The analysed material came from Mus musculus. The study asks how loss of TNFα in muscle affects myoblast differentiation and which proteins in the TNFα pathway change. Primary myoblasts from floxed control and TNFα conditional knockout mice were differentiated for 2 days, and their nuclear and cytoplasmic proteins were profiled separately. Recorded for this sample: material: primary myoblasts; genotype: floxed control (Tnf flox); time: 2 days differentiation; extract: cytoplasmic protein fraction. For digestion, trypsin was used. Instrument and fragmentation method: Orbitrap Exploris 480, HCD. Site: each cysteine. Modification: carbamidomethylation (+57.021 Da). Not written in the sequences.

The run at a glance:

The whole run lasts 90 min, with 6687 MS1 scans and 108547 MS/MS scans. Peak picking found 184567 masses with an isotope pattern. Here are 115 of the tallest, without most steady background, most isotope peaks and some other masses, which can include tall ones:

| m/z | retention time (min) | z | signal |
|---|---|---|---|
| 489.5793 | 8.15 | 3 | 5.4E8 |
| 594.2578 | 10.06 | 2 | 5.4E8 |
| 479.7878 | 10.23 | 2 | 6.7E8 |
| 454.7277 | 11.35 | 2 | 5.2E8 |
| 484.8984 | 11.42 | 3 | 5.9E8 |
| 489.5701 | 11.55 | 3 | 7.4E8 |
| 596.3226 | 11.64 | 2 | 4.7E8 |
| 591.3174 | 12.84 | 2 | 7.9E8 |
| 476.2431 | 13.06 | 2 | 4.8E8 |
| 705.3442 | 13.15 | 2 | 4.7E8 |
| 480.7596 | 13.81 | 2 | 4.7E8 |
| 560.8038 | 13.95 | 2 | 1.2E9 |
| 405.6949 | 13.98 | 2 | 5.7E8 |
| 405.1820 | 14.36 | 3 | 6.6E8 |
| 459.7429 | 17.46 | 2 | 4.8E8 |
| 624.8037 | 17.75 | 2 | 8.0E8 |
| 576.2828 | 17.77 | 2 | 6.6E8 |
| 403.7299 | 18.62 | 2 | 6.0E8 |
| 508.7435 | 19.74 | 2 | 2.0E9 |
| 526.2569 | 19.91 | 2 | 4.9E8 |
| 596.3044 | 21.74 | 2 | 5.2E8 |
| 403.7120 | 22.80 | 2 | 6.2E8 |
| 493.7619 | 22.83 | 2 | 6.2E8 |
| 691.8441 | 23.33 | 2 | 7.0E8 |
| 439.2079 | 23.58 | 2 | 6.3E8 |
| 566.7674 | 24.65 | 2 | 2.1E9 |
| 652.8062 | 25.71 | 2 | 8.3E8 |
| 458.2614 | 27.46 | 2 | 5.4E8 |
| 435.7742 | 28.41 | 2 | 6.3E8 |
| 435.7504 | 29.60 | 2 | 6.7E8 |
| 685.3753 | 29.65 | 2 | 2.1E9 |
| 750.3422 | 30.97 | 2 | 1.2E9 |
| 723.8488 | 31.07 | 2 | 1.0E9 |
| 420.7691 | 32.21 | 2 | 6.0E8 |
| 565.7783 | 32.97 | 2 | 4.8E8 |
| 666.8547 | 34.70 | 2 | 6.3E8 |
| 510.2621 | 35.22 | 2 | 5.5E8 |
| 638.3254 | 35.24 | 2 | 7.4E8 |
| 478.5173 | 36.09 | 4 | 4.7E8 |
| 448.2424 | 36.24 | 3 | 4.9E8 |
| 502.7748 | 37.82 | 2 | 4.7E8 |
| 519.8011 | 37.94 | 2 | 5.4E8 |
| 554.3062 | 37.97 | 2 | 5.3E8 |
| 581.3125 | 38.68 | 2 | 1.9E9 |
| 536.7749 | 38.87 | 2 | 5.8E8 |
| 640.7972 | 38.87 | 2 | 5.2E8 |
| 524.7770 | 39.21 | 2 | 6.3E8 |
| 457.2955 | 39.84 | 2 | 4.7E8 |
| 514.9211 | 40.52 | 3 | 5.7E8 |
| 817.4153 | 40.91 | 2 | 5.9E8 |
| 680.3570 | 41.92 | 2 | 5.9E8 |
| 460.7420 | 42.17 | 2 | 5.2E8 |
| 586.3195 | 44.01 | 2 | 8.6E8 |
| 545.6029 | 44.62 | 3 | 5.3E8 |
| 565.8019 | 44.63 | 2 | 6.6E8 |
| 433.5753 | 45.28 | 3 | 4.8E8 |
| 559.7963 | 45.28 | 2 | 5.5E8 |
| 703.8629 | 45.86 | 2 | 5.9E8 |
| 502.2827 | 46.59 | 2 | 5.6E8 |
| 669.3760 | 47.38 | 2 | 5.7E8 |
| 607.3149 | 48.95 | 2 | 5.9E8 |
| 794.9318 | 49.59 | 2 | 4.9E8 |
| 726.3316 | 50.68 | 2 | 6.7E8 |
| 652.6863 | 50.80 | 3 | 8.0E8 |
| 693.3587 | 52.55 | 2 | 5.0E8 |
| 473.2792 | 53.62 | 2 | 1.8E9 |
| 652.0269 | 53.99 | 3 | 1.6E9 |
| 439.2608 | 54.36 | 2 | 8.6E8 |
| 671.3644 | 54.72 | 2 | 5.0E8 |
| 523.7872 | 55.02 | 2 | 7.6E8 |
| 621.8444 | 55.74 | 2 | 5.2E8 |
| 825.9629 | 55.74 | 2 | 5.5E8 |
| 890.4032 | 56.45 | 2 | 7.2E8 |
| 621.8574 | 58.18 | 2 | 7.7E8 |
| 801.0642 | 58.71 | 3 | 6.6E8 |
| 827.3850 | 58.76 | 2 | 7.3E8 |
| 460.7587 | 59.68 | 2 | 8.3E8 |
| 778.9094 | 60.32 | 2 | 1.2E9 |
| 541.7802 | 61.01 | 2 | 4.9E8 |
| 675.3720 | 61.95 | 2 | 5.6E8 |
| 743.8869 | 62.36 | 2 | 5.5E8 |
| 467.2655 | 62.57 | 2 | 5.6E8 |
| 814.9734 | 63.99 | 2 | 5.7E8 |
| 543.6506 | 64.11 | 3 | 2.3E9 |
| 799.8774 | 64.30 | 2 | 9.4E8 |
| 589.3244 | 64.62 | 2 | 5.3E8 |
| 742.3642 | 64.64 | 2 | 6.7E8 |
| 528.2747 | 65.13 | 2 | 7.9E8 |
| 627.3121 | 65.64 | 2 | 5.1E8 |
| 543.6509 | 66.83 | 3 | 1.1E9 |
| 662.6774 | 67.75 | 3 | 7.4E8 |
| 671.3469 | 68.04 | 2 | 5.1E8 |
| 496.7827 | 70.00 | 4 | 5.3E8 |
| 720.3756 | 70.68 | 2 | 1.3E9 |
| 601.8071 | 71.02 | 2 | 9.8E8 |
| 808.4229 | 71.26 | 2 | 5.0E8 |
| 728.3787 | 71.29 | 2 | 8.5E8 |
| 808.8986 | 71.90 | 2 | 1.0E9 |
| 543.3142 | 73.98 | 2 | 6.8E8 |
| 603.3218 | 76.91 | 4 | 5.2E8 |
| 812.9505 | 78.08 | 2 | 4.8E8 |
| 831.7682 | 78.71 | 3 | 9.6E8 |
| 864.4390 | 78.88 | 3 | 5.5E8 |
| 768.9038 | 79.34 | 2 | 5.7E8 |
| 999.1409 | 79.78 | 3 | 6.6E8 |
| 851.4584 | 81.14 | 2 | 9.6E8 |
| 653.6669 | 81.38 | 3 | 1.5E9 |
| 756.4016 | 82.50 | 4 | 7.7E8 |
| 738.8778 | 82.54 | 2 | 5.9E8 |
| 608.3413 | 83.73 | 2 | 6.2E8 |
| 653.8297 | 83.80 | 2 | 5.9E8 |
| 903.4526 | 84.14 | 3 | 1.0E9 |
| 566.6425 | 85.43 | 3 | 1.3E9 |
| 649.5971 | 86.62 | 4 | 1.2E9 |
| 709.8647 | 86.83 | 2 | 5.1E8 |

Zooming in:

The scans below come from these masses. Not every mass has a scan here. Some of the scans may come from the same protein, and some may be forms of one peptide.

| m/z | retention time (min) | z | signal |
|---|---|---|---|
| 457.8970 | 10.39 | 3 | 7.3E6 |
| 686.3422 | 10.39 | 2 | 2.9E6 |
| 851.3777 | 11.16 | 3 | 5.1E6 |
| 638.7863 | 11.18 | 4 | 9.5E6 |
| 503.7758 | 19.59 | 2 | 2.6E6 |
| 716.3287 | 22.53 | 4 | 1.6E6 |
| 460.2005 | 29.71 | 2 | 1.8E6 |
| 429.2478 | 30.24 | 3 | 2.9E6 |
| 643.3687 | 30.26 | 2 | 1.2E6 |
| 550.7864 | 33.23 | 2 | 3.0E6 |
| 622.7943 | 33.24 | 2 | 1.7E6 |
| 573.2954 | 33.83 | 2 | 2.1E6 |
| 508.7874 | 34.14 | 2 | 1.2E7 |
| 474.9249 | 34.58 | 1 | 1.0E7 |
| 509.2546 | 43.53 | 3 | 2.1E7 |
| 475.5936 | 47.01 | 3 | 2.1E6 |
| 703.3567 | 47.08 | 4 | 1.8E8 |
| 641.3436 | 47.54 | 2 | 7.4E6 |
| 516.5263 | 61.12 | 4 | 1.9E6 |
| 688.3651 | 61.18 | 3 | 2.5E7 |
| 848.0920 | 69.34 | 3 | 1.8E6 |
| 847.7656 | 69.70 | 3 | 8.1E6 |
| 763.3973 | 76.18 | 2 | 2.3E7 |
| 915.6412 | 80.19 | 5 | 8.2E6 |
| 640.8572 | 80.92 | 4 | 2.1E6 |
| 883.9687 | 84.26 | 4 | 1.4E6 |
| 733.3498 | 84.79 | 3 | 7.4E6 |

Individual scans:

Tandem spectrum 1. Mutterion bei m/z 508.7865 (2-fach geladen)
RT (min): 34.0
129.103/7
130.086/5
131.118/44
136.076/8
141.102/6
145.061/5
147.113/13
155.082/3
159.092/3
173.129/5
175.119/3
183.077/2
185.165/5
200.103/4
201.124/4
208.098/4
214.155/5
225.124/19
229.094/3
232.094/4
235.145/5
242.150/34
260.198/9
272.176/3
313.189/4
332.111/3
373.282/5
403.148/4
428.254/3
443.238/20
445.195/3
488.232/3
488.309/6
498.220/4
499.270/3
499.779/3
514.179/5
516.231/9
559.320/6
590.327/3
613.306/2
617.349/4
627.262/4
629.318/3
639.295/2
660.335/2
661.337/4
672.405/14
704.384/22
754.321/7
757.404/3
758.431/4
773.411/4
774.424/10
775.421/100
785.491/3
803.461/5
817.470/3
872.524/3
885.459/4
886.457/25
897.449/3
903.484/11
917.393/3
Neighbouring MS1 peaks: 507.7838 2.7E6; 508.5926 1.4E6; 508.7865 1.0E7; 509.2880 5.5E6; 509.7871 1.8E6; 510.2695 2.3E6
Fragment matches: [(775.421, "y7"), (242.150, "b2"), (886.457, "y8-NH3"), (704.384, "y6"), (443.238, "y8-H2O++"), (225.124, "b2-NH3"), (147.113, "y1"), (903.484, "y8"), (260.198, "y2"), (129.103, "y1-H2O"), (488.309, "y4"), (373.282, "y3"), (130.086, "y1-NH3"), (214.155, "a2"), (200.103, "int. QA"), (403.148, "int. ASED"), (627.262, "b6-NH3"), (617.349, "y5"), (313.189, "b3"), (757.404, "y7-H2O"), (332.111, "int. SED"), (499.779, "precursor-H2O++"), (445.195, "int. SEDL")]
Possible sequences:
#1 LQASEDLLK (prob. 99%)
Protein: Nucleoside diphosphate kinase (Nme1nme2, E9PZF0)

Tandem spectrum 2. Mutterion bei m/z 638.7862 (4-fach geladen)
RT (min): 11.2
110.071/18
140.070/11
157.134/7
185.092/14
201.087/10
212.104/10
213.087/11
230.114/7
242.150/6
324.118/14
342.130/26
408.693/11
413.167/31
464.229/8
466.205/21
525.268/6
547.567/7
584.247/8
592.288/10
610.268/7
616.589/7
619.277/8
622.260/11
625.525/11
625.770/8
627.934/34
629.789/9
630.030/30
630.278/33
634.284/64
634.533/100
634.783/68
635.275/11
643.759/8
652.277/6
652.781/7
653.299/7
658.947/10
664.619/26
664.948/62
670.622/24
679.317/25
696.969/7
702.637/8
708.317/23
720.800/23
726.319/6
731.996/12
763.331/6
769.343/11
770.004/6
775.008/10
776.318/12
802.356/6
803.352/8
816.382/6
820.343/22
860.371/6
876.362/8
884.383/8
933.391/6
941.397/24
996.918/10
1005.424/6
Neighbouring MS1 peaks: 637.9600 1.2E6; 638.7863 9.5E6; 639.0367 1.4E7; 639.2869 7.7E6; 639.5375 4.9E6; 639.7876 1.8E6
Fragment matches: [(634.533, "precursor-NH3++++"), (634.783, "precursor-NH3++++ M+1"), (634.284, "precursor-H2O++++"), (627.934, "y16+++"), (413.167, "b4-NH3"), (342.130, "b3-NH3"), (679.317, "y6"), (941.397, "y16++"), (670.622, "y17+++"), (708.317, "y18+++"), (720.800, "y12++"), (820.343, "y14++"), (466.205, "y8++"), (110.071, "imm. H"), (731.996, "y19+++"), (776.318, "y13-NH3++"), (213.087, "b2-NH3"), (408.693, "y7++"), (212.104, "b2-H2O"), (996.918, "y17-NH3++"), (201.087, "int. EA"), (775.008, "y20+++"), (592.288, "y5"), (643.759, "y11-NH3++"), (464.229, "y4"), (884.383, "y15++"), (230.114, "b2"), (696.969, "b18+++"), (652.781, "y11++ M+1"), (242.150, "int. LQ"), (816.382, "y7"), (652.277, "y11++"), (860.371, "b15-NH3++"), (525.268, "b5-H2O"), (1005.424, "y17++"), (802.356, "b14-H2O++")]
Possible sequences:
#1 QTEALQNQAQHQEDDHSQMGTR (prob. 99%)
Protein: a variant or close relative of Pyridoxal-dependent decarboxylase domain-containing protein 1 (Pdxdc1, Q99K01)

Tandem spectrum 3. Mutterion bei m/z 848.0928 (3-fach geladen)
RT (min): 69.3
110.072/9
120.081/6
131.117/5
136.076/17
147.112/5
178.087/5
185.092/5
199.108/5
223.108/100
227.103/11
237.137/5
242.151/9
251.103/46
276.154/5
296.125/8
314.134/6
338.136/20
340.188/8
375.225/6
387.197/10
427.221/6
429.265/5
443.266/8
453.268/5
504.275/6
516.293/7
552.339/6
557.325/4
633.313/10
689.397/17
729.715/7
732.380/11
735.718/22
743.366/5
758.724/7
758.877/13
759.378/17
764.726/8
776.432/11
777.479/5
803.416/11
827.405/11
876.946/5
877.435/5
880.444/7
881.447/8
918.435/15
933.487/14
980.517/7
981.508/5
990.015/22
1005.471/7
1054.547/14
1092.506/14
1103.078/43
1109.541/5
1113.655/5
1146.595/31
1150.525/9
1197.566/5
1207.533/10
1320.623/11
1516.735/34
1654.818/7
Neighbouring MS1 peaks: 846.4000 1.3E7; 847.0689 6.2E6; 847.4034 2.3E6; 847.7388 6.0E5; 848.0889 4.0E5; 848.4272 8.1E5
Fragment matches: [(223.108, "a2"), (251.103, "b2"), (1103.078, "y20++"), (1516.735, "y14"), (1146.595, "y21++"), (990.015, "y18++"), (735.718, "y20+++"), (338.136, "b3"), (689.397, "int. PELIVH"), (759.378, "y14++ M+1"), (136.076, "imm. Y"), (918.435, "y8"), (1054.547, "y19++"), (933.487, "y17++"), (1092.506, "y10"), (758.877, "y14++"), (227.103, "int. PE"), (732.380, "y6"), (1320.623, "y12"), (803.416, "y7"), (827.405, "y15++"), (633.313, "y5"), (1207.533, "y11"), (110.072, "imm. H"), (764.726, "y21+++"), (340.188, "int. PEL"), (296.125, "int. SPE-H2O"), (1005.471, "y9"), (504.275, "y4"), (427.221, "int. SPEL"), (314.134, "int. SPE"), (375.225, "y3"), (552.339, "int. PELIV"), (876.946, "y16++"), (981.508, "y18-NH3++"), (276.154, "y2"), (185.092, "int. SP"), (199.108, "int. PE-CO"), (237.137, "int. VH"), (453.268, "int. PELI"), (147.112, "y1")]
Possible sequences:
#1 SYSPELIVHPVLDSSN[Deamidated]AVEEVEK (prob. 99%)
Protein: ATP-dependent (S)-NAD(P)H-hydrate dehydratase (Naxd, Q9CZ42)

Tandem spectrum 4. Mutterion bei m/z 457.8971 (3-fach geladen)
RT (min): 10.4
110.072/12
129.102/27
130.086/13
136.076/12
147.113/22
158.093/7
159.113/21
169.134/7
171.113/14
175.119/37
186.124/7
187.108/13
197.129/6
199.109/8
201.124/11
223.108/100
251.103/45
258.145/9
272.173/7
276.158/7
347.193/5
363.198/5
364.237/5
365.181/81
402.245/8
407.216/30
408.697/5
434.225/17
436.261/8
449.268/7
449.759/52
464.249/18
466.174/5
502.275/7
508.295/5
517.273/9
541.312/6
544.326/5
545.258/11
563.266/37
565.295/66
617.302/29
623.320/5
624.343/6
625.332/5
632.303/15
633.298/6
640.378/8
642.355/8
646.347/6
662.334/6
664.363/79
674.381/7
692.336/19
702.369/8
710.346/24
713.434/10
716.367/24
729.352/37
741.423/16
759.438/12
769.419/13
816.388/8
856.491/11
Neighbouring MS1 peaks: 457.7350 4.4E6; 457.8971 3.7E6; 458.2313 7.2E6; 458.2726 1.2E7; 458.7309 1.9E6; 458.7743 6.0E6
Fragment matches: [(563.266, "y5"), (129.102, "y1-H2O"), (710.346, "b7"), (147.113, "y1"), (692.336, "b7-H2O"), (434.225, "y4"), (130.086, "y1-NH3"), (110.072, "imm. H"), (545.258, "y5-H2O"), (258.145, "y2-H2O"), (276.158, "y2"), (662.334, "y6"), (623.320, "b6"), (347.193, "y3"), (508.295, "b5"), (364.237, "b3")]
Possible sequences:
#1 IIHGSDSVESAEK (prob. 99%)
Protein: Nucleoside diphosphate kinase (Nme1nme2, E9PZF0)

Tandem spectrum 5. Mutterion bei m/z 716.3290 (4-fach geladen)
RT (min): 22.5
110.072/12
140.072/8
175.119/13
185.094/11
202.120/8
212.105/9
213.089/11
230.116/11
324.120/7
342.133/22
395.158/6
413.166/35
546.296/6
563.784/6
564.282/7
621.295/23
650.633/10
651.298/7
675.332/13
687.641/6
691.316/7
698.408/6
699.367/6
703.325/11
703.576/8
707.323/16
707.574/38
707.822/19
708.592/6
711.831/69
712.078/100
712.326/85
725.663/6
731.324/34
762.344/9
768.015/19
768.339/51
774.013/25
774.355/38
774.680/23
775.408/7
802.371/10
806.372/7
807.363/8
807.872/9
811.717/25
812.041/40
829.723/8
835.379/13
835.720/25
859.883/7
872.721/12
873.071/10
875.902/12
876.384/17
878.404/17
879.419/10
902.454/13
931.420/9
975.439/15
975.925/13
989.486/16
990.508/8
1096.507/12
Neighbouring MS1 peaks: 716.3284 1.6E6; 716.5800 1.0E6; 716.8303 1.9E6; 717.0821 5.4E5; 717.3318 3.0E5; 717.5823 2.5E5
Fragment matches: [(712.078, "precursor-NH3++++"), (712.326, "precursor-NH3++++ M+1"), (711.831, "precursor-H2O++++"), (768.339, "b7-NH3"), (413.166, "b4-NH3"), (731.324, "y18+++"), (811.717, "y20+++"), (835.720, "y21+++ M+1"), (774.013, "y19+++"), (621.295, "y10++"), (342.133, "b3-NH3"), (878.404, "y22+++"), (989.486, "y8"), (975.439, "y16++"), (902.454, "y7"), (835.379, "y21+++"), (675.332, "y5"), (175.119, "y1"), (1096.507, "y18++"), (875.902, "y14++"), (110.072, "imm. H"), (230.116, "b2"), (213.089, "b2-NH3"), (802.371, "b14-H2O++"), (650.633, "y16+++"), (807.872, "y13++ M+1"), (931.420, "y15-NH3++"), (212.105, "b2-H2O"), (807.363, "y13++"), (202.120, "a2"), (859.883, "b15-H2O++"), (564.282, "y9++ M+1"), (563.784, "y9++"), (546.296, "y4")]
Possible sequences:
#1 QTEALQNQAQHQEDDHSQVEELER (prob. 99%)
Protein: Pyridoxal-dependent decarboxylase domain-containing protein 1 (Pdxdc1, Q99K01)

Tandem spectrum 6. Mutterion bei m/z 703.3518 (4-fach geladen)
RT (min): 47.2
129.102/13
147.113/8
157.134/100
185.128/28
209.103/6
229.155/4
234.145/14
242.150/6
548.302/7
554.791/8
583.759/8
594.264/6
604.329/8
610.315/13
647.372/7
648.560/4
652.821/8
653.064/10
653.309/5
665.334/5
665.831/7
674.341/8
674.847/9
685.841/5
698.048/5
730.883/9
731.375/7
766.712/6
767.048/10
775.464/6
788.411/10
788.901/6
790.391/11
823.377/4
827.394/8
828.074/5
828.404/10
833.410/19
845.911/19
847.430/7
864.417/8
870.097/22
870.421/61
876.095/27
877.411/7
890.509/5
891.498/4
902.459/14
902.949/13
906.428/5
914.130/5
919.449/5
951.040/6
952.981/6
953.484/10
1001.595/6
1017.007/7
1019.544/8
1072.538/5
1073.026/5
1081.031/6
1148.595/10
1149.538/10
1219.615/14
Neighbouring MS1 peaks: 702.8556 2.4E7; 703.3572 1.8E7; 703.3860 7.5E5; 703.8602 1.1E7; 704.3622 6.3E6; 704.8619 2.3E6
Fragment matches: [(157.134, "a2"), (185.128, "b2"), (876.095, "y23+++"), (845.911, "y15++"), (833.410, "y22+++"), (234.145, "y2"), (1219.615, "y11"), (902.459, "y16++"), (610.315, "y11++"), (129.102, "y1-H2O"), (790.391, "y21+++"), (788.411, "y14++"), (767.048, "y20+++ M+1"), (953.484, "y17++ M+1"), (1148.595, "y10"), (730.883, "y13++"), (674.847, "y12++ M+1"), (1019.544, "y9"), (147.113, "y1"), (674.341, "y12++"), (548.302, "y5"), (647.372, "y6"), (665.831, "y12-NH3++"), (1017.007, "y18++"), (209.103, "int. AH"), (1081.031, "y19++"), (242.150, "int. LQ"), (952.981, "y17++"), (775.464, "y7"), (766.712, "y20+++"), (1072.538, "y19-NH3++"), (890.509, "y8"), (906.428, "b8"), (665.334, "y12-H2O++")]
Possible sequences:
#1 ALQEAHQQTLDDLQAEEDKVNSLSK (prob. 99%)
Protein: Myosin-3 (Myh3, P13541)

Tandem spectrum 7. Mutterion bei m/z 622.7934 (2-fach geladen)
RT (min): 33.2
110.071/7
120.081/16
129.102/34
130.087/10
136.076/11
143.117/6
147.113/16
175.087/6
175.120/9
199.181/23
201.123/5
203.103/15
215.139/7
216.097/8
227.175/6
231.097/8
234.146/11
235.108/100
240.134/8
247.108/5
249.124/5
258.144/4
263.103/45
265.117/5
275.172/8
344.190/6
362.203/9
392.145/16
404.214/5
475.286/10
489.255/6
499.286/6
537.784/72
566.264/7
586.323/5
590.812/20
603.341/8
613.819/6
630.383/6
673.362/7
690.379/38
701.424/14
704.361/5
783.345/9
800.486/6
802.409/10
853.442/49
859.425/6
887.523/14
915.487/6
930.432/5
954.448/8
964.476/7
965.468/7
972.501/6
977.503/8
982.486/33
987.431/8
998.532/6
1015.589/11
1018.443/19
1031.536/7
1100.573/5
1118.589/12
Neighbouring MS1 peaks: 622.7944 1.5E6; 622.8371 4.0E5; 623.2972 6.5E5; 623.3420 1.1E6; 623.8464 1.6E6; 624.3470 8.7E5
Fragment matches: [(235.108, "a2"), (853.442, "y7"), (263.103, "b2"), (690.379, "y6"), (129.102, "y1-H2O"), (982.486, "y8"), (392.145, "b3"), (120.081, "imm. F"), (147.113, "y1"), (234.146, "y2"), (136.076, "imm. Y"), (475.286, "y4"), (130.087, "y1-NH3"), (362.203, "y3"), (216.097, "int. SQ"), (603.341, "y5"), (964.476, "y8-H2O"), (344.190, "y3-H2O"), (586.323, "y5-NH3")]
Possible sequences:
#1 DFEYSQLQSK (prob. 99%)
Protein: Myosin-3 (Myh3, P13541)

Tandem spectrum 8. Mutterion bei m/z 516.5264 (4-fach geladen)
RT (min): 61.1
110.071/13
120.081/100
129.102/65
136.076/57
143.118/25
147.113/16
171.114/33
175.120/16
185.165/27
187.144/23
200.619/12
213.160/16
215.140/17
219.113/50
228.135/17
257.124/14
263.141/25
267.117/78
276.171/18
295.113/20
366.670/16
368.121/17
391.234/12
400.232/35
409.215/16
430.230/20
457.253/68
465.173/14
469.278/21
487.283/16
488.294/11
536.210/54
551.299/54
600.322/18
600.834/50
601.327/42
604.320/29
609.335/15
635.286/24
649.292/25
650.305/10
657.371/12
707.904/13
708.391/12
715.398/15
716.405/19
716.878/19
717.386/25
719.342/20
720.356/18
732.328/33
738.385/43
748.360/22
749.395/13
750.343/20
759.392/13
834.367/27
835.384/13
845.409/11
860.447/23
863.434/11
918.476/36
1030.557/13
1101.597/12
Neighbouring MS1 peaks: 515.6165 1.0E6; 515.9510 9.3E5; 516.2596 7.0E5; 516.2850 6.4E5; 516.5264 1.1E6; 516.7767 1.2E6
Fragment matches: [(129.102, "y1-H2O"), (536.210, "b5"), (551.299, "y11++"), (600.834, "y12++"), (601.327, "b18+++"), (732.328, "b7-H2O"), (649.292, "b6"), (860.447, "y8"), (430.230, "y4"), (750.343, "b7"), (228.135, "int. VAG"), (368.121, "b3"), (366.670, "b7-H2O++"), (147.113, "y1"), (465.173, "b4"), (110.071, "imm. H"), (1030.557, "y10"), (759.392, "y7"), (707.904, "y14++"), (657.371, "y13++"), (1101.597, "y11"), (863.434, "b8"), (845.409, "b8-H2O")]
Possible sequences:
#1 HDDPALTLVAGLTSNKPADK (prob. 99%)
Protein: Pyridoxal-dependent decarboxylase domain-containing protein 1 (Pdxdc1, Q99K01)

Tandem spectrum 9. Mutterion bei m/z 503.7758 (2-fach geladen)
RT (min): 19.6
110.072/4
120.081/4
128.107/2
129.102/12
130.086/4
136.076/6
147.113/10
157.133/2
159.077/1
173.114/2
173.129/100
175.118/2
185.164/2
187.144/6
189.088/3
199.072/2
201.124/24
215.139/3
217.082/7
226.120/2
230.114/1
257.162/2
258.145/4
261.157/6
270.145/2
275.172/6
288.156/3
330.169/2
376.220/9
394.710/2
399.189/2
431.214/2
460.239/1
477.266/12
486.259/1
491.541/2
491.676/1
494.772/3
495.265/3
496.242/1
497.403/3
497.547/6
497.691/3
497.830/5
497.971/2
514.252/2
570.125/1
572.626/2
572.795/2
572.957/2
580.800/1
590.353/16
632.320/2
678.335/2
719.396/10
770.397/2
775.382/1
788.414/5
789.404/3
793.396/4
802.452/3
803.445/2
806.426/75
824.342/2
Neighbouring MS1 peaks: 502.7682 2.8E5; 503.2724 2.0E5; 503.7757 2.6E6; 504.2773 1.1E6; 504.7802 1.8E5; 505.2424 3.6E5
Fragment matches: [(173.129, "a2"), (806.426, "y7"), (201.124, "b2"), (590.353, "y5"), (129.102, "y1-H2O"), (477.266, "y4"), (147.113, "y1"), (719.396, "y6"), (376.220, "y3"), (217.082, "int. SE"), (275.172, "y2"), (187.144, "int. LT-CO"), (788.414, "y7-H2O"), (258.145, "y2-NH3"), (130.086, "y1-NH3"), (789.404, "y7-NH3"), (215.139, "int. LT"), (189.088, "int. SE-CO"), (288.156, "b3"), (494.772, "precursor-H2O++"), (495.265, "precursor-NH3++"), (431.214, "int. SELT"), (394.710, "y7-H2O++"), (330.169, "int. LSE"), (257.162, "y2-H2O"), (199.072, "int. SE-H2O"), (270.145, "b3-H2O"), (399.189, "b4-H2O"), (230.114, "int. TQ"), (460.239, "y4-NH3")]
Possible sequences:
#1 SLSELTTQK (prob. 99%)
Protein: Myosin-3 (Myh3, P13541)

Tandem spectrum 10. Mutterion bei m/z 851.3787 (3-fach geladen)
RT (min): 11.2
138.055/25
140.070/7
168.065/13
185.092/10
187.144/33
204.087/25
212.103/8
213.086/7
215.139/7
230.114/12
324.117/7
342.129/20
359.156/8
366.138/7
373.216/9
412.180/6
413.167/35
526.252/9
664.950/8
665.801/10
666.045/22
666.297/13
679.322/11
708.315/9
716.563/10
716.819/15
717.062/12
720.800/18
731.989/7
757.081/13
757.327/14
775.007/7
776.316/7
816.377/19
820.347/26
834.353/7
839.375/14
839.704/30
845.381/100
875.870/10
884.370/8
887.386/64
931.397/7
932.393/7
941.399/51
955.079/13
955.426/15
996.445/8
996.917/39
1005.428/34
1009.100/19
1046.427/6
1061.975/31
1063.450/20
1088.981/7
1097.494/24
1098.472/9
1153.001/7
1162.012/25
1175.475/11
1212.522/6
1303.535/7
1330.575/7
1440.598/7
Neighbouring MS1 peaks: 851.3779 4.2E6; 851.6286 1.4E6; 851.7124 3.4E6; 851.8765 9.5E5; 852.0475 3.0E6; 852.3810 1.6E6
The same neutral mass as scan 2, in a different charge state and at about the same time. Shared peaks include that scan's y6, y7, y12++, y14++, y15++, y16++, y17++ and y20+++.
Fragment matches: [(845.381, "precursor-H2O+++"), (941.399, "y16++"), (996.917, "y17-NH3++"), (413.167, "b4-NH3"), (1005.428, "y17++"), (1061.975, "y18++"), (820.347, "y14++"), (1162.012, "y20++"), (1097.494, "y19++"), (342.129, "b3-NH3"), (816.377, "y7"), (720.800, "y12++"), (230.114, "b2"), (679.322, "y6"), (1175.475, "y10"), (875.870, "y15-NH3++"), (526.252, "b5-NH3"), (212.103, "b2-H2O"), (884.370, "y15++"), (359.156, "b3"), (213.086, "b2-NH3"), (1440.598, "y12"), (932.393, "y16-H2O++"), (931.397, "y8"), (1303.535, "y11"), (775.007, "y20+++"), (776.316, "y13-NH3++"), (1088.981, "y19-NH3++"), (1153.001, "y20-H2O++"), (412.180, "b4-H2O"), (1046.427, "y9"), (1212.522, "y21++")]
Possible sequences:
#1 QTEALQNQAQHQEDDHSQMGTR (prob. 99%)
Protein: a variant or close relative of Pyridoxal-dependent decarboxylase domain-containing protein 1 (Pdxdc1, Q99K01)

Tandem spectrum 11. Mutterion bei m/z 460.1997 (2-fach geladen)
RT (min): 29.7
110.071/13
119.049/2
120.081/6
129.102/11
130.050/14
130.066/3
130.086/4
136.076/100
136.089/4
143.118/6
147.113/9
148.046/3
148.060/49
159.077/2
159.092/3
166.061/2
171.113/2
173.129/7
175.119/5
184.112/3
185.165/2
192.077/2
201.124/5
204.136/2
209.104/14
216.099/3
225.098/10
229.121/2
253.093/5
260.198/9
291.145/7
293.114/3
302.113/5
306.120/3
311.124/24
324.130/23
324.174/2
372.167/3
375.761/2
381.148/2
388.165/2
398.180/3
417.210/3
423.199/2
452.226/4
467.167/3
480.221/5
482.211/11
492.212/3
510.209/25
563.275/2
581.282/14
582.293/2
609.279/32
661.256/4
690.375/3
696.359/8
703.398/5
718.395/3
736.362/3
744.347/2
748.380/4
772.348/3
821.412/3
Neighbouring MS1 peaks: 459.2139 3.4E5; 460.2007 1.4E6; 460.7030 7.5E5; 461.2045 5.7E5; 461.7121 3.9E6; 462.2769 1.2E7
Fragment matches: [(136.076, "imm. Y"), (148.060, "y1"), (609.279, "b5"), (510.209, "b4"), (311.124, "y2"), (324.130, "b3"), (209.104, "b2"), (130.050, "y1-H2O"), (581.282, "a5"), (110.071, "imm. H"), (225.098, "int. HD-CO"), (302.113, "int. DW"), (253.093, "int. HD"), (772.348, "b6"), (293.114, "y2-H2O"), (159.092, "imm. W"), (306.120, "b3-H2O"), (744.347, "a6")]
Possible sequences:
#1 AHDWVYE (prob. 98%)
Protein: Nucleoside diphosphate kinase (Nme1nme2, E9PZF0)

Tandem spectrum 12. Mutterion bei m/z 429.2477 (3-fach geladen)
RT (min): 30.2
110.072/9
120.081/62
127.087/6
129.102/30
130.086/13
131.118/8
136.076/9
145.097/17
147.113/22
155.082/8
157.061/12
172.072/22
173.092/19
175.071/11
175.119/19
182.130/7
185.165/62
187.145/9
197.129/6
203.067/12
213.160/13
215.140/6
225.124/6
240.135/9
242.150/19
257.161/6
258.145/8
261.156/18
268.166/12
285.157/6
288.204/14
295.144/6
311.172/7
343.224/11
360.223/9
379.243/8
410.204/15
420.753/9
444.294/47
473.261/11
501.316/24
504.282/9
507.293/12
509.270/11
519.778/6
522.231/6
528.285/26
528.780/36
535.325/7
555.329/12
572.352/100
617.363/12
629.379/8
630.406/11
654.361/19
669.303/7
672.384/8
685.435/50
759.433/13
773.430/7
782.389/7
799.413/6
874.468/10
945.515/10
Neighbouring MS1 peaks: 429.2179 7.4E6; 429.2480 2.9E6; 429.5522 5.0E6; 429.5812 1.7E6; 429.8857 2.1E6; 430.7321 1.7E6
Fragment matches: [(185.165, "a2"), (120.081, "imm. F"), (528.780, "y9-NH3++"), (129.102, "y1-H2O"), (528.285, "y9-H2O++"), (147.113, "y1"), (130.086, "y1-NH3"), (213.160, "b2"), (268.166, "y4++"), (473.261, "y8++"), (945.515, "y8"), (110.072, "imm. H"), (672.384, "y5"), (258.145, "y2-NH3"), (535.325, "y4"), (773.430, "y6"), (257.161, "y2-H2O")]
Possible sequences:
#1 VIQATTHFLQK (prob. 99%)
Protein: Protein farnesyltransferase subunit beta (Fntb, Q8K2I1)

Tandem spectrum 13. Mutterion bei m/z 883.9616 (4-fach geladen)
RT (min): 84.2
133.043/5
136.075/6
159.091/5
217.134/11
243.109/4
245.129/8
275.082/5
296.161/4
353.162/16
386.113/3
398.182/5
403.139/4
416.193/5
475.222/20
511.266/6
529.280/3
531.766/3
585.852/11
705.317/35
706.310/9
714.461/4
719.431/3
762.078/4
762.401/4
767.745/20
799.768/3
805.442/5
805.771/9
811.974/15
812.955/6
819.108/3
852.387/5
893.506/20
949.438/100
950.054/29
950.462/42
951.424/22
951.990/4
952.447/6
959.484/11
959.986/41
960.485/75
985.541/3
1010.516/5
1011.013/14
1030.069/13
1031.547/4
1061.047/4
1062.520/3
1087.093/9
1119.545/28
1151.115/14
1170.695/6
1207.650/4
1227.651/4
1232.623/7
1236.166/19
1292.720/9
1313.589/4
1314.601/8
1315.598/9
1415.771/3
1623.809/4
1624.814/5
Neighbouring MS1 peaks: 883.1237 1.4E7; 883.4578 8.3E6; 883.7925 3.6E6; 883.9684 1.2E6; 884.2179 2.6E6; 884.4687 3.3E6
Fragment matches: [(949.438, "y7"), (705.317, "y5"), (950.054, "b18++"), (1119.545, "y9"), (893.506, "b17++"), (475.222, "y7++"), (767.745, "b21+++"), (1236.166, "b23++"), (353.162, "y5++"), (811.974, "b16++"), (1151.115, "b21++"), (1030.069, "b19++"), (585.852, "b11++"), (217.134, "int. PF-CO"), (1292.720, "b24++"), (805.771, "b22+++ M+1"), (1087.093, "b20++"), (245.129, "int. PF"), (1232.623, "y10"), (1170.695, "b11"), (136.075, "imm. Y"), (805.442, "b22+++"), (133.043, "imm. C(cam)"), (275.082, "int. CN"), (852.387, "y6"), (403.139, "int. CNQ"), (1207.650, "b22++"), (243.109, "int. NQ"), (1227.651, "b23-NH3++"), (714.461, "b6"), (719.431, "b14++"), (1062.520, "y8"), (531.766, "y8++")]
Possible sequences:
#1 KPVIYLSAAARPGLGQYLCNQLGLPFPCLCR (prob. 90%)
Protein: Pyridoxal-dependent decarboxylase domain-containing protein 1 (Pdxdc1, Q99K01)

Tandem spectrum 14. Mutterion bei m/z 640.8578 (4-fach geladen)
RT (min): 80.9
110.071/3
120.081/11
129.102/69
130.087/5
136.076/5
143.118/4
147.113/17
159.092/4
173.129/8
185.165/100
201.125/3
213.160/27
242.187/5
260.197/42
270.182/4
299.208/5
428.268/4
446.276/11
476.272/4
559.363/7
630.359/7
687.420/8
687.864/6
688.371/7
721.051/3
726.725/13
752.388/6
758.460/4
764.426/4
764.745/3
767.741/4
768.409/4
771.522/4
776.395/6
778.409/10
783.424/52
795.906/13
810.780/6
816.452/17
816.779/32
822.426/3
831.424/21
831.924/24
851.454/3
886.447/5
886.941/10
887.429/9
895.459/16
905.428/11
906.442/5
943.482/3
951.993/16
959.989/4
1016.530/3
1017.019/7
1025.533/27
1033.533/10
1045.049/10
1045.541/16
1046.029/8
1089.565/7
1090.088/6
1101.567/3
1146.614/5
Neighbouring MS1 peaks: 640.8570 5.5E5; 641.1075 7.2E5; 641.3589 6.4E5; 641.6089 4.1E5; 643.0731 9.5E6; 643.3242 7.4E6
Fragment matches: [(185.165, "a2"), (129.102, "y1-H2O"), (783.424, "y20+++"), (260.197, "y2"), (213.160, "b2"), (1025.533, "y17++"), (831.924, "y14++ M+1"), (831.424, "y14++"), (816.452, "y21+++"), (147.113, "y1"), (951.993, "y16++"), (895.459, "y15++"), (795.906, "y13++"), (726.725, "y18+++"), (905.428, "y7"), (120.081, "imm. F"), (446.276, "int. GLKF"), (1033.533, "y8"), (886.941, "y15-NH3++"), (887.429, "y7-H2O"), (688.371, "y11++ M+1"), (630.359, "y10++"), (1017.019, "y17-NH3++"), (1089.565, "y18++"), (776.395, "y6"), (752.388, "y12++"), (687.864, "y11++"), (136.076, "imm. Y"), (242.187, "a3"), (130.087, "y1-NH3"), (1146.614, "y9"), (299.208, "int. GLK"), (886.447, "y15-H2O++"), (764.426, "y19+++"), (767.741, "b20+++"), (270.182, "b3"), (771.522, "b7"), (476.272, "y4"), (1016.530, "y17-H2O++"), (943.482, "y16-NH3++"), (110.071, "imm. H"), (822.426, "y14-H2O++")]
Possible sequences:
#1 LVGLKFLQASEDLLKEHYTDLK (prob. 99%)
Protein: Nucleoside diphosphate kinase (Nme1nme2, E9PZF0)

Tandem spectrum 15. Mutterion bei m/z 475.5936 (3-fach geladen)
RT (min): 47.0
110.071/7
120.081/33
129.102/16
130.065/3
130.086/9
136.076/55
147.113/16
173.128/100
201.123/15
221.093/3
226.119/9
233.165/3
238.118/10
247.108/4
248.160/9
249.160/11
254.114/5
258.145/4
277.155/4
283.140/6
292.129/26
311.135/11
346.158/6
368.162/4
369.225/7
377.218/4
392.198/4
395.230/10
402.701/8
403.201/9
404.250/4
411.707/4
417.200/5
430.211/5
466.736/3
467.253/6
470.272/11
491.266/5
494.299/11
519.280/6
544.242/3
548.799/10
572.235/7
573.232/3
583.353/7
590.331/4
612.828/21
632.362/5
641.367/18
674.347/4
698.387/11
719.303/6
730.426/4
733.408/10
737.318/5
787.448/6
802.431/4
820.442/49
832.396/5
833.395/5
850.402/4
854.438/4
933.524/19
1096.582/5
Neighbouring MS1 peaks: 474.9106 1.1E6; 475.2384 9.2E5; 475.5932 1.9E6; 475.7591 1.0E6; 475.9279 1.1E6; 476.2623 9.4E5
Fragment matches: [(173.128, "a2"), (136.076, "imm. Y"), (820.442, "y7"), (292.129, "int. GAY"), (612.828, "y11++"), (933.524, "y8"), (129.102, "y1-H2O"), (147.113, "y1"), (201.123, "b2"), (249.160, "int. YI-CO"), (548.799, "y9++"), (733.408, "y6"), (130.086, "y1-NH3"), (519.280, "y4"), (1096.582, "y9"), (632.362, "y5"), (417.200, "int. STLD"), (674.347, "b7-H2O"), (404.250, "y3"), (258.145, "b3"), (277.155, "int. YI"), (802.431, "y7-H2O")]
Possible sequences:
#1 SLGAYISTLDKEK (prob. 99%)
Protein: Pyridoxal-dependent decarboxylase domain-containing protein 1 (Pdxdc1, Q99K01)

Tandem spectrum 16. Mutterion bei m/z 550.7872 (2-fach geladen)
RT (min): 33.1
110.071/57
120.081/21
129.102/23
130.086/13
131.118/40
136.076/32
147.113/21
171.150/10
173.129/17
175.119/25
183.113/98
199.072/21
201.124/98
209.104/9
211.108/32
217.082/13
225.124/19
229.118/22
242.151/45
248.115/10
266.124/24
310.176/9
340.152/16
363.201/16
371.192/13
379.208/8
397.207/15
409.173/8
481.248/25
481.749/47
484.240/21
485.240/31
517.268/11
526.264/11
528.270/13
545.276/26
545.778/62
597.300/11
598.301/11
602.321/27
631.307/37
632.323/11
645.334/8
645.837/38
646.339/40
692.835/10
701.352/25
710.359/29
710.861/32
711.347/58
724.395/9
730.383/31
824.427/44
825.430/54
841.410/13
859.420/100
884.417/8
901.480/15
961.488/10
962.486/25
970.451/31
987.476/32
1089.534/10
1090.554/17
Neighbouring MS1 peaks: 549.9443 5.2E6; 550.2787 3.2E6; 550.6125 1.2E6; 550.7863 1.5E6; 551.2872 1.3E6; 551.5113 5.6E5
Fragment matches: [(859.420, "y7"), (242.151, "b2"), (631.307, "y5"), (136.076, "imm. Y"), (987.476, "y8"), (485.240, "y8-H2O++"), (730.383, "y6"), (970.451, "y8-NH3"), (129.102, "y1-H2O"), (484.240, "y4"), (147.113, "y1"), (120.081, "imm. F"), (225.124, "b2-NH3"), (397.207, "y3"), (371.192, "b3"), (841.410, "y7-H2O"), (130.086, "y1-NH3"), (310.176, "y2")]
Possible sequences:
#1 IQEVFSSYK (prob. 99%)
Protein: Protein farnesyltransferase subunit beta (Fntb, Q8K2I1)
Probably co-isolated: EVESIGAHLNAYSTR (3+, m/z 549.61): y1 175.119, b2 229.118, y3 363.201, y4 526.264, y5 597.300, y6 711.347, y7 824.427, y8 961.488

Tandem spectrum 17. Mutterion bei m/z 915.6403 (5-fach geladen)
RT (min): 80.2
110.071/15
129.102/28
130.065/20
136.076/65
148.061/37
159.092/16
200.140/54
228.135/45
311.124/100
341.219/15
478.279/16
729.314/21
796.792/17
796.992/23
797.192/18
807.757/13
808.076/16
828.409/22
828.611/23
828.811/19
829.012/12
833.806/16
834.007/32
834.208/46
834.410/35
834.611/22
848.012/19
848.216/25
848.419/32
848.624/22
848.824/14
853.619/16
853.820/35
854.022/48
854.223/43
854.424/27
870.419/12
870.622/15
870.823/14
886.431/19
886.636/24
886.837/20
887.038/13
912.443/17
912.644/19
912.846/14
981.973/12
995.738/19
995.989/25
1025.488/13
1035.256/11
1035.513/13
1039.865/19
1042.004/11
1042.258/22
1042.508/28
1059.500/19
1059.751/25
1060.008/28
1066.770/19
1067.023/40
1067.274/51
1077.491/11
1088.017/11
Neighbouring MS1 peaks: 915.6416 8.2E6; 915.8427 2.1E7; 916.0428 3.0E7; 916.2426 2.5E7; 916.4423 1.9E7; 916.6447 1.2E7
Fragment matches: [(311.124, "y2"), (136.076, "imm. Y"), (200.140, "a2"), (228.135, "b2"), (148.061, "y1"), (729.314, "y11++"), (1039.865, "b27+++"), (478.279, "b4"), (159.092, "imm. W"), (110.071, "imm. H"), (341.219, "b3"), (1077.491, "y17++")]
Possible sequences:
#1 NIIHGSDSVESAEKEIHLWFKPEELIDYKSCAHDWVYE (prob. 60%)
Protein: Nucleoside diphosphate kinase (Nme1nme2, E9PZF0), if the peptide is right

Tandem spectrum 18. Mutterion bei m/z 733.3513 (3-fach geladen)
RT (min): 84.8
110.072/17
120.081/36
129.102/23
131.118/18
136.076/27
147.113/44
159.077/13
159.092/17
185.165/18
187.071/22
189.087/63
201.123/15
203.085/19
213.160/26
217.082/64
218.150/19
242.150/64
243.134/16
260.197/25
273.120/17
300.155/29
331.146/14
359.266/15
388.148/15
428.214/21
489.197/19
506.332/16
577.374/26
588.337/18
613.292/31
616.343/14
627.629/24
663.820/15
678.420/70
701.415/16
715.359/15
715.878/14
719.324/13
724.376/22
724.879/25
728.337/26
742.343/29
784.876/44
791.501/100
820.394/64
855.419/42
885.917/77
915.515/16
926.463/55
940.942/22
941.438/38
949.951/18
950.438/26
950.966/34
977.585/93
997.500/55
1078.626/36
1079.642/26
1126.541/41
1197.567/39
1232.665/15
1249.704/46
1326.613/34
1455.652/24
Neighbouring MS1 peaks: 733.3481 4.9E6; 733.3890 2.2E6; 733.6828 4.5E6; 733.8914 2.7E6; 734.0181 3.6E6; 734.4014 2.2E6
Fragment matches: [(885.917, "y16++"), (820.394, "y15++"), (242.150, "int. IQ"), (926.463, "y8"), (997.500, "y9"), (784.876, "y14++"), (147.113, "y1"), (855.419, "y7"), (1126.541, "y10"), (1197.567, "y11"), (941.438, "y17-NH3++"), (1326.613, "y12"), (613.292, "y5"), (742.343, "y6"), (300.155, "b3"), (728.337, "y13++"), (1455.652, "y13"), (129.102, "y1-H2O"), (187.071, "b2"), (940.942, "y17-H2O++"), (428.214, "b4"), (218.150, "y2"), (203.085, "int. MA"), (949.951, "y17++"), (110.072, "imm. H"), (243.134, "int. LE"), (663.820, "y12++"), (201.123, "y2-NH3"), (331.146, "int. QMA"), (719.324, "y13-H2O++"), (159.077, "a2")]
Possible sequences:
#1 ADIQMALEEAEAALEHEEAK (prob. 99%)
Protein: Myosin-3 (Myh3, P13541)

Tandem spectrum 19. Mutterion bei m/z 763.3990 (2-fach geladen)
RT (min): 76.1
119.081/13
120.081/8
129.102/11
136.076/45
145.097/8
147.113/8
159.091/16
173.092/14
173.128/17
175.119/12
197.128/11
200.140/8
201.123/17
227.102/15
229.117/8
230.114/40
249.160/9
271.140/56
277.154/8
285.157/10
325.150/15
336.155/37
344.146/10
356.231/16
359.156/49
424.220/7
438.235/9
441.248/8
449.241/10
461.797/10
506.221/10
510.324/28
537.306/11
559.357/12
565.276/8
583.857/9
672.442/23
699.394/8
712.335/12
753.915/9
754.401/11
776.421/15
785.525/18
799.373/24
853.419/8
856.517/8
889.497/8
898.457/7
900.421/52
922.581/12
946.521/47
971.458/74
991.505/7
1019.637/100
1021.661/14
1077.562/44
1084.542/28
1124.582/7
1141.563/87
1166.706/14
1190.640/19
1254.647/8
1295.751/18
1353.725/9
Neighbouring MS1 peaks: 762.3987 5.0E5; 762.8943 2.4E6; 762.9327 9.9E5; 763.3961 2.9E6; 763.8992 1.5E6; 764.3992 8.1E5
Fragment matches: [(946.521, "y9"), (136.076, "imm. Y"), (1077.562, "y10"), (336.155, "b3"), (1190.640, "y11"), (776.421, "y7"), (173.092, "b2"), (129.102, "y1-H2O"), (754.401, "precursor-H2O++"), (285.157, "int. GLN"), (449.241, "b4"), (1353.725, "y12"), (147.113, "y1"), (145.097, "a2"), (889.497, "y8")]
Possible sequences:
#1 TAYLMGLNSSDLLK (prob. 95%)
Protein: Myosin-3 (Myh3, P13541)
Probably co-isolated: VGNLGLATSFFNER (2+, m/z 762.89): y1 175.119, b3 271.140, b5 441.248, y4 565.276, y6 799.373, y7 900.421, y8 971.458, y9 1084.542, y10 1141.563, y11 1254.647

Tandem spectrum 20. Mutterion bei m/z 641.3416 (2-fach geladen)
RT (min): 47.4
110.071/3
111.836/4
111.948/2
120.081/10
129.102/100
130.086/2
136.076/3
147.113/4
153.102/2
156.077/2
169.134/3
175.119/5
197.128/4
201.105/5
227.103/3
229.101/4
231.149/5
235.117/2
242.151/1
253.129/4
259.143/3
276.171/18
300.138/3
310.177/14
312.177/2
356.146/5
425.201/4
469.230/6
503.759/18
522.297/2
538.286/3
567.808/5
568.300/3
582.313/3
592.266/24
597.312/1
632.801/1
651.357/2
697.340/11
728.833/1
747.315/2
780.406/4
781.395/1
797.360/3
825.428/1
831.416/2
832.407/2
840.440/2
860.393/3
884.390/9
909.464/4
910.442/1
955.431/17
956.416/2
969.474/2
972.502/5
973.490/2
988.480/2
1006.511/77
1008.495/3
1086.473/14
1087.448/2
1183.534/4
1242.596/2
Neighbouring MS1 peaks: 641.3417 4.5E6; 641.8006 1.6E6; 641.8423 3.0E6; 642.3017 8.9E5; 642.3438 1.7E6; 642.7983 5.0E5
Fragment matches: [(129.102, "y1-H2O"), (1006.511, "y8"), (276.171, "b2"), (503.759, "y8++"), (310.177, "y2"), (697.340, "int. PEELID"), (120.081, "imm. F"), (469.230, "int. PEEL"), (356.146, "int. PEE"), (567.808, "y9++"), (972.502, "b8"), (780.406, "y6"), (147.113, "y1"), (909.464, "y7"), (425.201, "y3"), (582.313, "int. PEELI"), (538.286, "y4"), (259.143, "b2-NH3"), (136.076, "imm. Y"), (130.086, "y1-NH3"), (840.440, "b7-NH3")]
Possible sequences:
#1 FKPEELIDYK (prob. 99%)
Protein: Nucleoside diphosphate kinase (Nme1nme2, E9PZF0)

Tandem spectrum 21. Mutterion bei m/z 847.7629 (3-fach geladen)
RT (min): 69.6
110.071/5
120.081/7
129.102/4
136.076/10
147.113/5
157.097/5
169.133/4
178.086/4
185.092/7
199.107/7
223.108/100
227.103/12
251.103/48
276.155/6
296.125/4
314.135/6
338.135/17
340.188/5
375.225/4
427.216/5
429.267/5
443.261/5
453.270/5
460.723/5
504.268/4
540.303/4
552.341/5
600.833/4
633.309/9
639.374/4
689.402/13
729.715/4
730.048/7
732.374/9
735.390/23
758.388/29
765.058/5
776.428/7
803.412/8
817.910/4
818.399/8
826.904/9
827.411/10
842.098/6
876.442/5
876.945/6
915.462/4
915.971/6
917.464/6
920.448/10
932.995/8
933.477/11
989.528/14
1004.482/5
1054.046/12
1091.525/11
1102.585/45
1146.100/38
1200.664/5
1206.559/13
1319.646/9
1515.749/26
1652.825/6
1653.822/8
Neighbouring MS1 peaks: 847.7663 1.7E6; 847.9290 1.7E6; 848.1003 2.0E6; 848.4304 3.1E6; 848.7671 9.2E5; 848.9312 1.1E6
Relative to scan 3, this peptide measures about 0.99 Da lighter. The peaks in common include that scan's b3, y1, y2, y3, y4, y5, y6 and y7. Shifted by that mass: scan 3's y8 to 917.464, y9 to 1004.482, y10 to 1091.525, y11 to 1206.559, y12 to 1319.646.
Fragment matches: [(223.108, "a2"), (251.103, "b2"), (1102.585, "y20++"), (1146.100, "y21++"), (758.388, "y14++"), (1515.749, "y14"), (735.390, "y20+++"), (338.135, "b3"), (989.528, "y18++"), (1206.559, "y11"), (689.402, "int. PELIVH"), (1054.046, "y19++"), (227.103, "int. PE"), (1091.525, "y10"), (136.076, "imm. Y"), (827.411, "y15++ M+1"), (1319.646, "y12"), (633.309, "y5"), (826.904, "y15++"), (732.374, "y6"), (1653.822, "y15 M+1"), (803.412, "y7"), (818.399, "y15-NH3++"), (932.995, "y17++"), (185.092, "int. SP"), (199.107, "int. PE-CO"), (314.135, "int. SPE"), (1652.825, "y15"), (876.945, "y16++ M+1"), (276.155, "y2"), (842.098, "precursor-NH3+++"), (917.464, "y8"), (427.216, "int. SPEL"), (340.188, "int. PEL"), (1004.482, "y9"), (147.113, "y1"), (552.341, "int. PELIV"), (110.071, "imm. H"), (876.442, "y16++"), (157.097, "int. SP-CO"), (453.270, "int. PELI"), (504.268, "y4"), (375.225, "y3"), (129.102, "y1-H2O"), (296.125, "int. SPE-H2O"), (817.910, "y15-H2O++")]
Possible sequences:
#1 SYSPELIVHPVLDSSNAVEEVEK (prob. 99%)
Protein: ATP-dependent (S)-NAD(P)H-hydrate dehydratase (Naxd, Q9CZ42)

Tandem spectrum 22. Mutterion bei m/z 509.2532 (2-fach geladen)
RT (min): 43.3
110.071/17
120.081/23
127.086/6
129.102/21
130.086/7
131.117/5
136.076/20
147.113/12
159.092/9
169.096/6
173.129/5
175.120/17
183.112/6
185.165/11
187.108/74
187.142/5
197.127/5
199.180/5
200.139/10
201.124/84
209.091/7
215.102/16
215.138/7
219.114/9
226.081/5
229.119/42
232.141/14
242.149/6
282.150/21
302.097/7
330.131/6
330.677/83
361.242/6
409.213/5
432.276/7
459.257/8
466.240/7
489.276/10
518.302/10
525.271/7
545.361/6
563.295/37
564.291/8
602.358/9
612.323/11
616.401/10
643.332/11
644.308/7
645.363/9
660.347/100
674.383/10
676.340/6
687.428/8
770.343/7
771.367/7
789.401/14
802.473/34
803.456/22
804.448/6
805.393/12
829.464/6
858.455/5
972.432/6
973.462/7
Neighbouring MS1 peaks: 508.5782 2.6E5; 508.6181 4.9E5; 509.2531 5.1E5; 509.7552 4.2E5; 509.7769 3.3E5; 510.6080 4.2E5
Fragment matches: [(660.347, "y6"), (201.124, "a2"), (330.677, "y6++"), (229.119, "b2"), (563.295, "y5"), (120.081, "imm. F"), (282.150, "y5++"), (175.120, "y1"), (232.141, "y2"), (466.240, "y4")]
Possible sequences:
#1 DLEPPSFGR (prob. 99%)
Protein: TSC22 domain family protein 4 (Tsc22d4, Q9EQN3)

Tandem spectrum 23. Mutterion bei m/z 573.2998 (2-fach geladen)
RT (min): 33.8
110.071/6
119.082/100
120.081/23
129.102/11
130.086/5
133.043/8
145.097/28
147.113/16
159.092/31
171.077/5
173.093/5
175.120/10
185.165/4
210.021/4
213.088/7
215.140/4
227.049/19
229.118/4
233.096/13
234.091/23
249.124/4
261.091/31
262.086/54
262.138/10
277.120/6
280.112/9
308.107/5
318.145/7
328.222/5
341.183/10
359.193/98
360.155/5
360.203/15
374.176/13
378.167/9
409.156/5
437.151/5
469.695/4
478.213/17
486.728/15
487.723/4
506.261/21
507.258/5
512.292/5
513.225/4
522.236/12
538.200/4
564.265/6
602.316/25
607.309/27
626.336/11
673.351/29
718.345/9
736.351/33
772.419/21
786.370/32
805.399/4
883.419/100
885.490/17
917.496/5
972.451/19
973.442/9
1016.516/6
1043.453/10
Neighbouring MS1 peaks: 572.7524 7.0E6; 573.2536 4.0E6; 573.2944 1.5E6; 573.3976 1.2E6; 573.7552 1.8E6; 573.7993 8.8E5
Fragment matches: [(261.091, "b2"), (673.351, "y7"), (602.316, "y6"), (772.419, "y8"), (147.113, "y1"), (233.096, "a2"), (374.176, "b3"), (129.102, "y1-H2O"), (130.086, "y1-NH3")]
Possible sequences:
#1 MELVAPAETGK (prob. 99%)
Protein: TSC22 domain family protein 4 (Tsc22d4, Q9EQN3)
Probably co-isolated: TCFETFPDK (2+, m/z 572.75): b2 262.086, y2 262.138, y3 359.193, b3 409.156, y4 506.261, b4 538.200, y5 607.309, y6 736.351, y7 883.419, y8 1043.453

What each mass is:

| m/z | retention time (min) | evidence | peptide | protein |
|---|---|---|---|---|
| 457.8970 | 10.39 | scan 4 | IIHGSDSVESAEK | Nme1nme2 |
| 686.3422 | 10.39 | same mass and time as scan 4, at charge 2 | IIHGSDSVESAEK | Nme1nme2 |
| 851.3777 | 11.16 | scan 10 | QTEALQNQAQHQEDDHSQMGTR | a variant or close relative of Pdxdc1 |
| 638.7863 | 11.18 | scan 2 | QTEALQNQAQHQEDDHSQMGTR | a variant or close relative of Pdxdc1 |
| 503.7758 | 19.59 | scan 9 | SLSELTTQK | Myh3 |
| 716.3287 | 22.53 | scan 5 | QTEALQNQAQHQEDDHSQVEELER | Pdxdc1 |
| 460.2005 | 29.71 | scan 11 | AHDWVYE | Nme1nme2 |
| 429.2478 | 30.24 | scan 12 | VIQATTHFLQK | Fntb |
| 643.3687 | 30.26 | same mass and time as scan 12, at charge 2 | VIQATTHFLQK | Fntb |
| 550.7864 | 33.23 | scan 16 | IQEVFSSYK | Fntb |
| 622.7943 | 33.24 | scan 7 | DFEYSQLQSK | Myh3 |
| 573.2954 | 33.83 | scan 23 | MELVAPAETGK | Tsc22d4 |
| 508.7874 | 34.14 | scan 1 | LQASEDLLK | Nme1nme2 |
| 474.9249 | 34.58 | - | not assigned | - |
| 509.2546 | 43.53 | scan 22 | DLEPPSFGR | Tsc22d4 |
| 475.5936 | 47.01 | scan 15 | SLGAYISTLDKEK | Pdxdc1 |
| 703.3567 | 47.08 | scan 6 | ALQEAHQQTLDDLQAEEDKVNSLSK | Myh3 |
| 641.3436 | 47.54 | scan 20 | FKPEELIDYK | Nme1nme2 |
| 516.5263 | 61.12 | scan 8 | HDDPALTLVAGLTSNKPADK | Pdxdc1 |
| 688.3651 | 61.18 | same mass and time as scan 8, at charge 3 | HDDPALTLVAGLTSNKPADK | Pdxdc1 |
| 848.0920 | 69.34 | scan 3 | SYSPELIVHPVLDSSN[Deamidated]AVEEVEK | Naxd |
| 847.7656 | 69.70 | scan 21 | SYSPELIVHPVLDSSNAVEEVEK | Naxd |
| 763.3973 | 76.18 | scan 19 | TAYLMGLNSSDLLK | Myh3 |
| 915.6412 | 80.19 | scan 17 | NIIHGSDSVESAEKEIHLWFKPEELIDYKSCAHDWVYE (uncertain) | Nme1nme2, if the peptide is right |
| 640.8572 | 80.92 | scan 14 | LVGLKFLQASEDLLKEHYTDLK | Nme1nme2 |
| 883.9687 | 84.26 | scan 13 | KPVIYLSAAARPGLGQYLCNQLGLPFPCLCR | Pdxdc1 |
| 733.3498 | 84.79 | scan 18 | ADIQMALEEAEAALEHEEAK | Myh3 |

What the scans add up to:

- Scans 1, 4, 11, 14 and 20: 5 peptides of Nucleoside diphosphate kinase (Nme1nme2, E9PZF0). These scans cover residues 35-56, 231-243, 249-258 and 261-267 of its 267 residues. Scan 17 may belong here too.
- Scans 2, 5, 8, 10, 13 and 15: 5 peptides of Pyridoxal-dependent decarboxylase domain-containing protein 1 (Pdxdc1, Q99K01) or of its close relatives.
- Scans 6, 7, 9, 18 and 19: 5 peptides of Myosin-3 (Myh3, P13541). These scans cover residues 385-398, 999-1023, 1085-1094, 1270-1278 and 1539-1558 of its 1940 residues.
- Scans 12 and 16: 2 peptides of Protein farnesyltransferase subunit beta (Fntb, Q8K2I1). These scans cover residues 55-63 and 408-418 of its 437 residues.
- Scans 22 and 23: 2 peptides of TSC22 domain family protein 4 (Tsc22d4, Q9EQN3). These scans cover residues 99-107 and 238-248 of its 387 residues.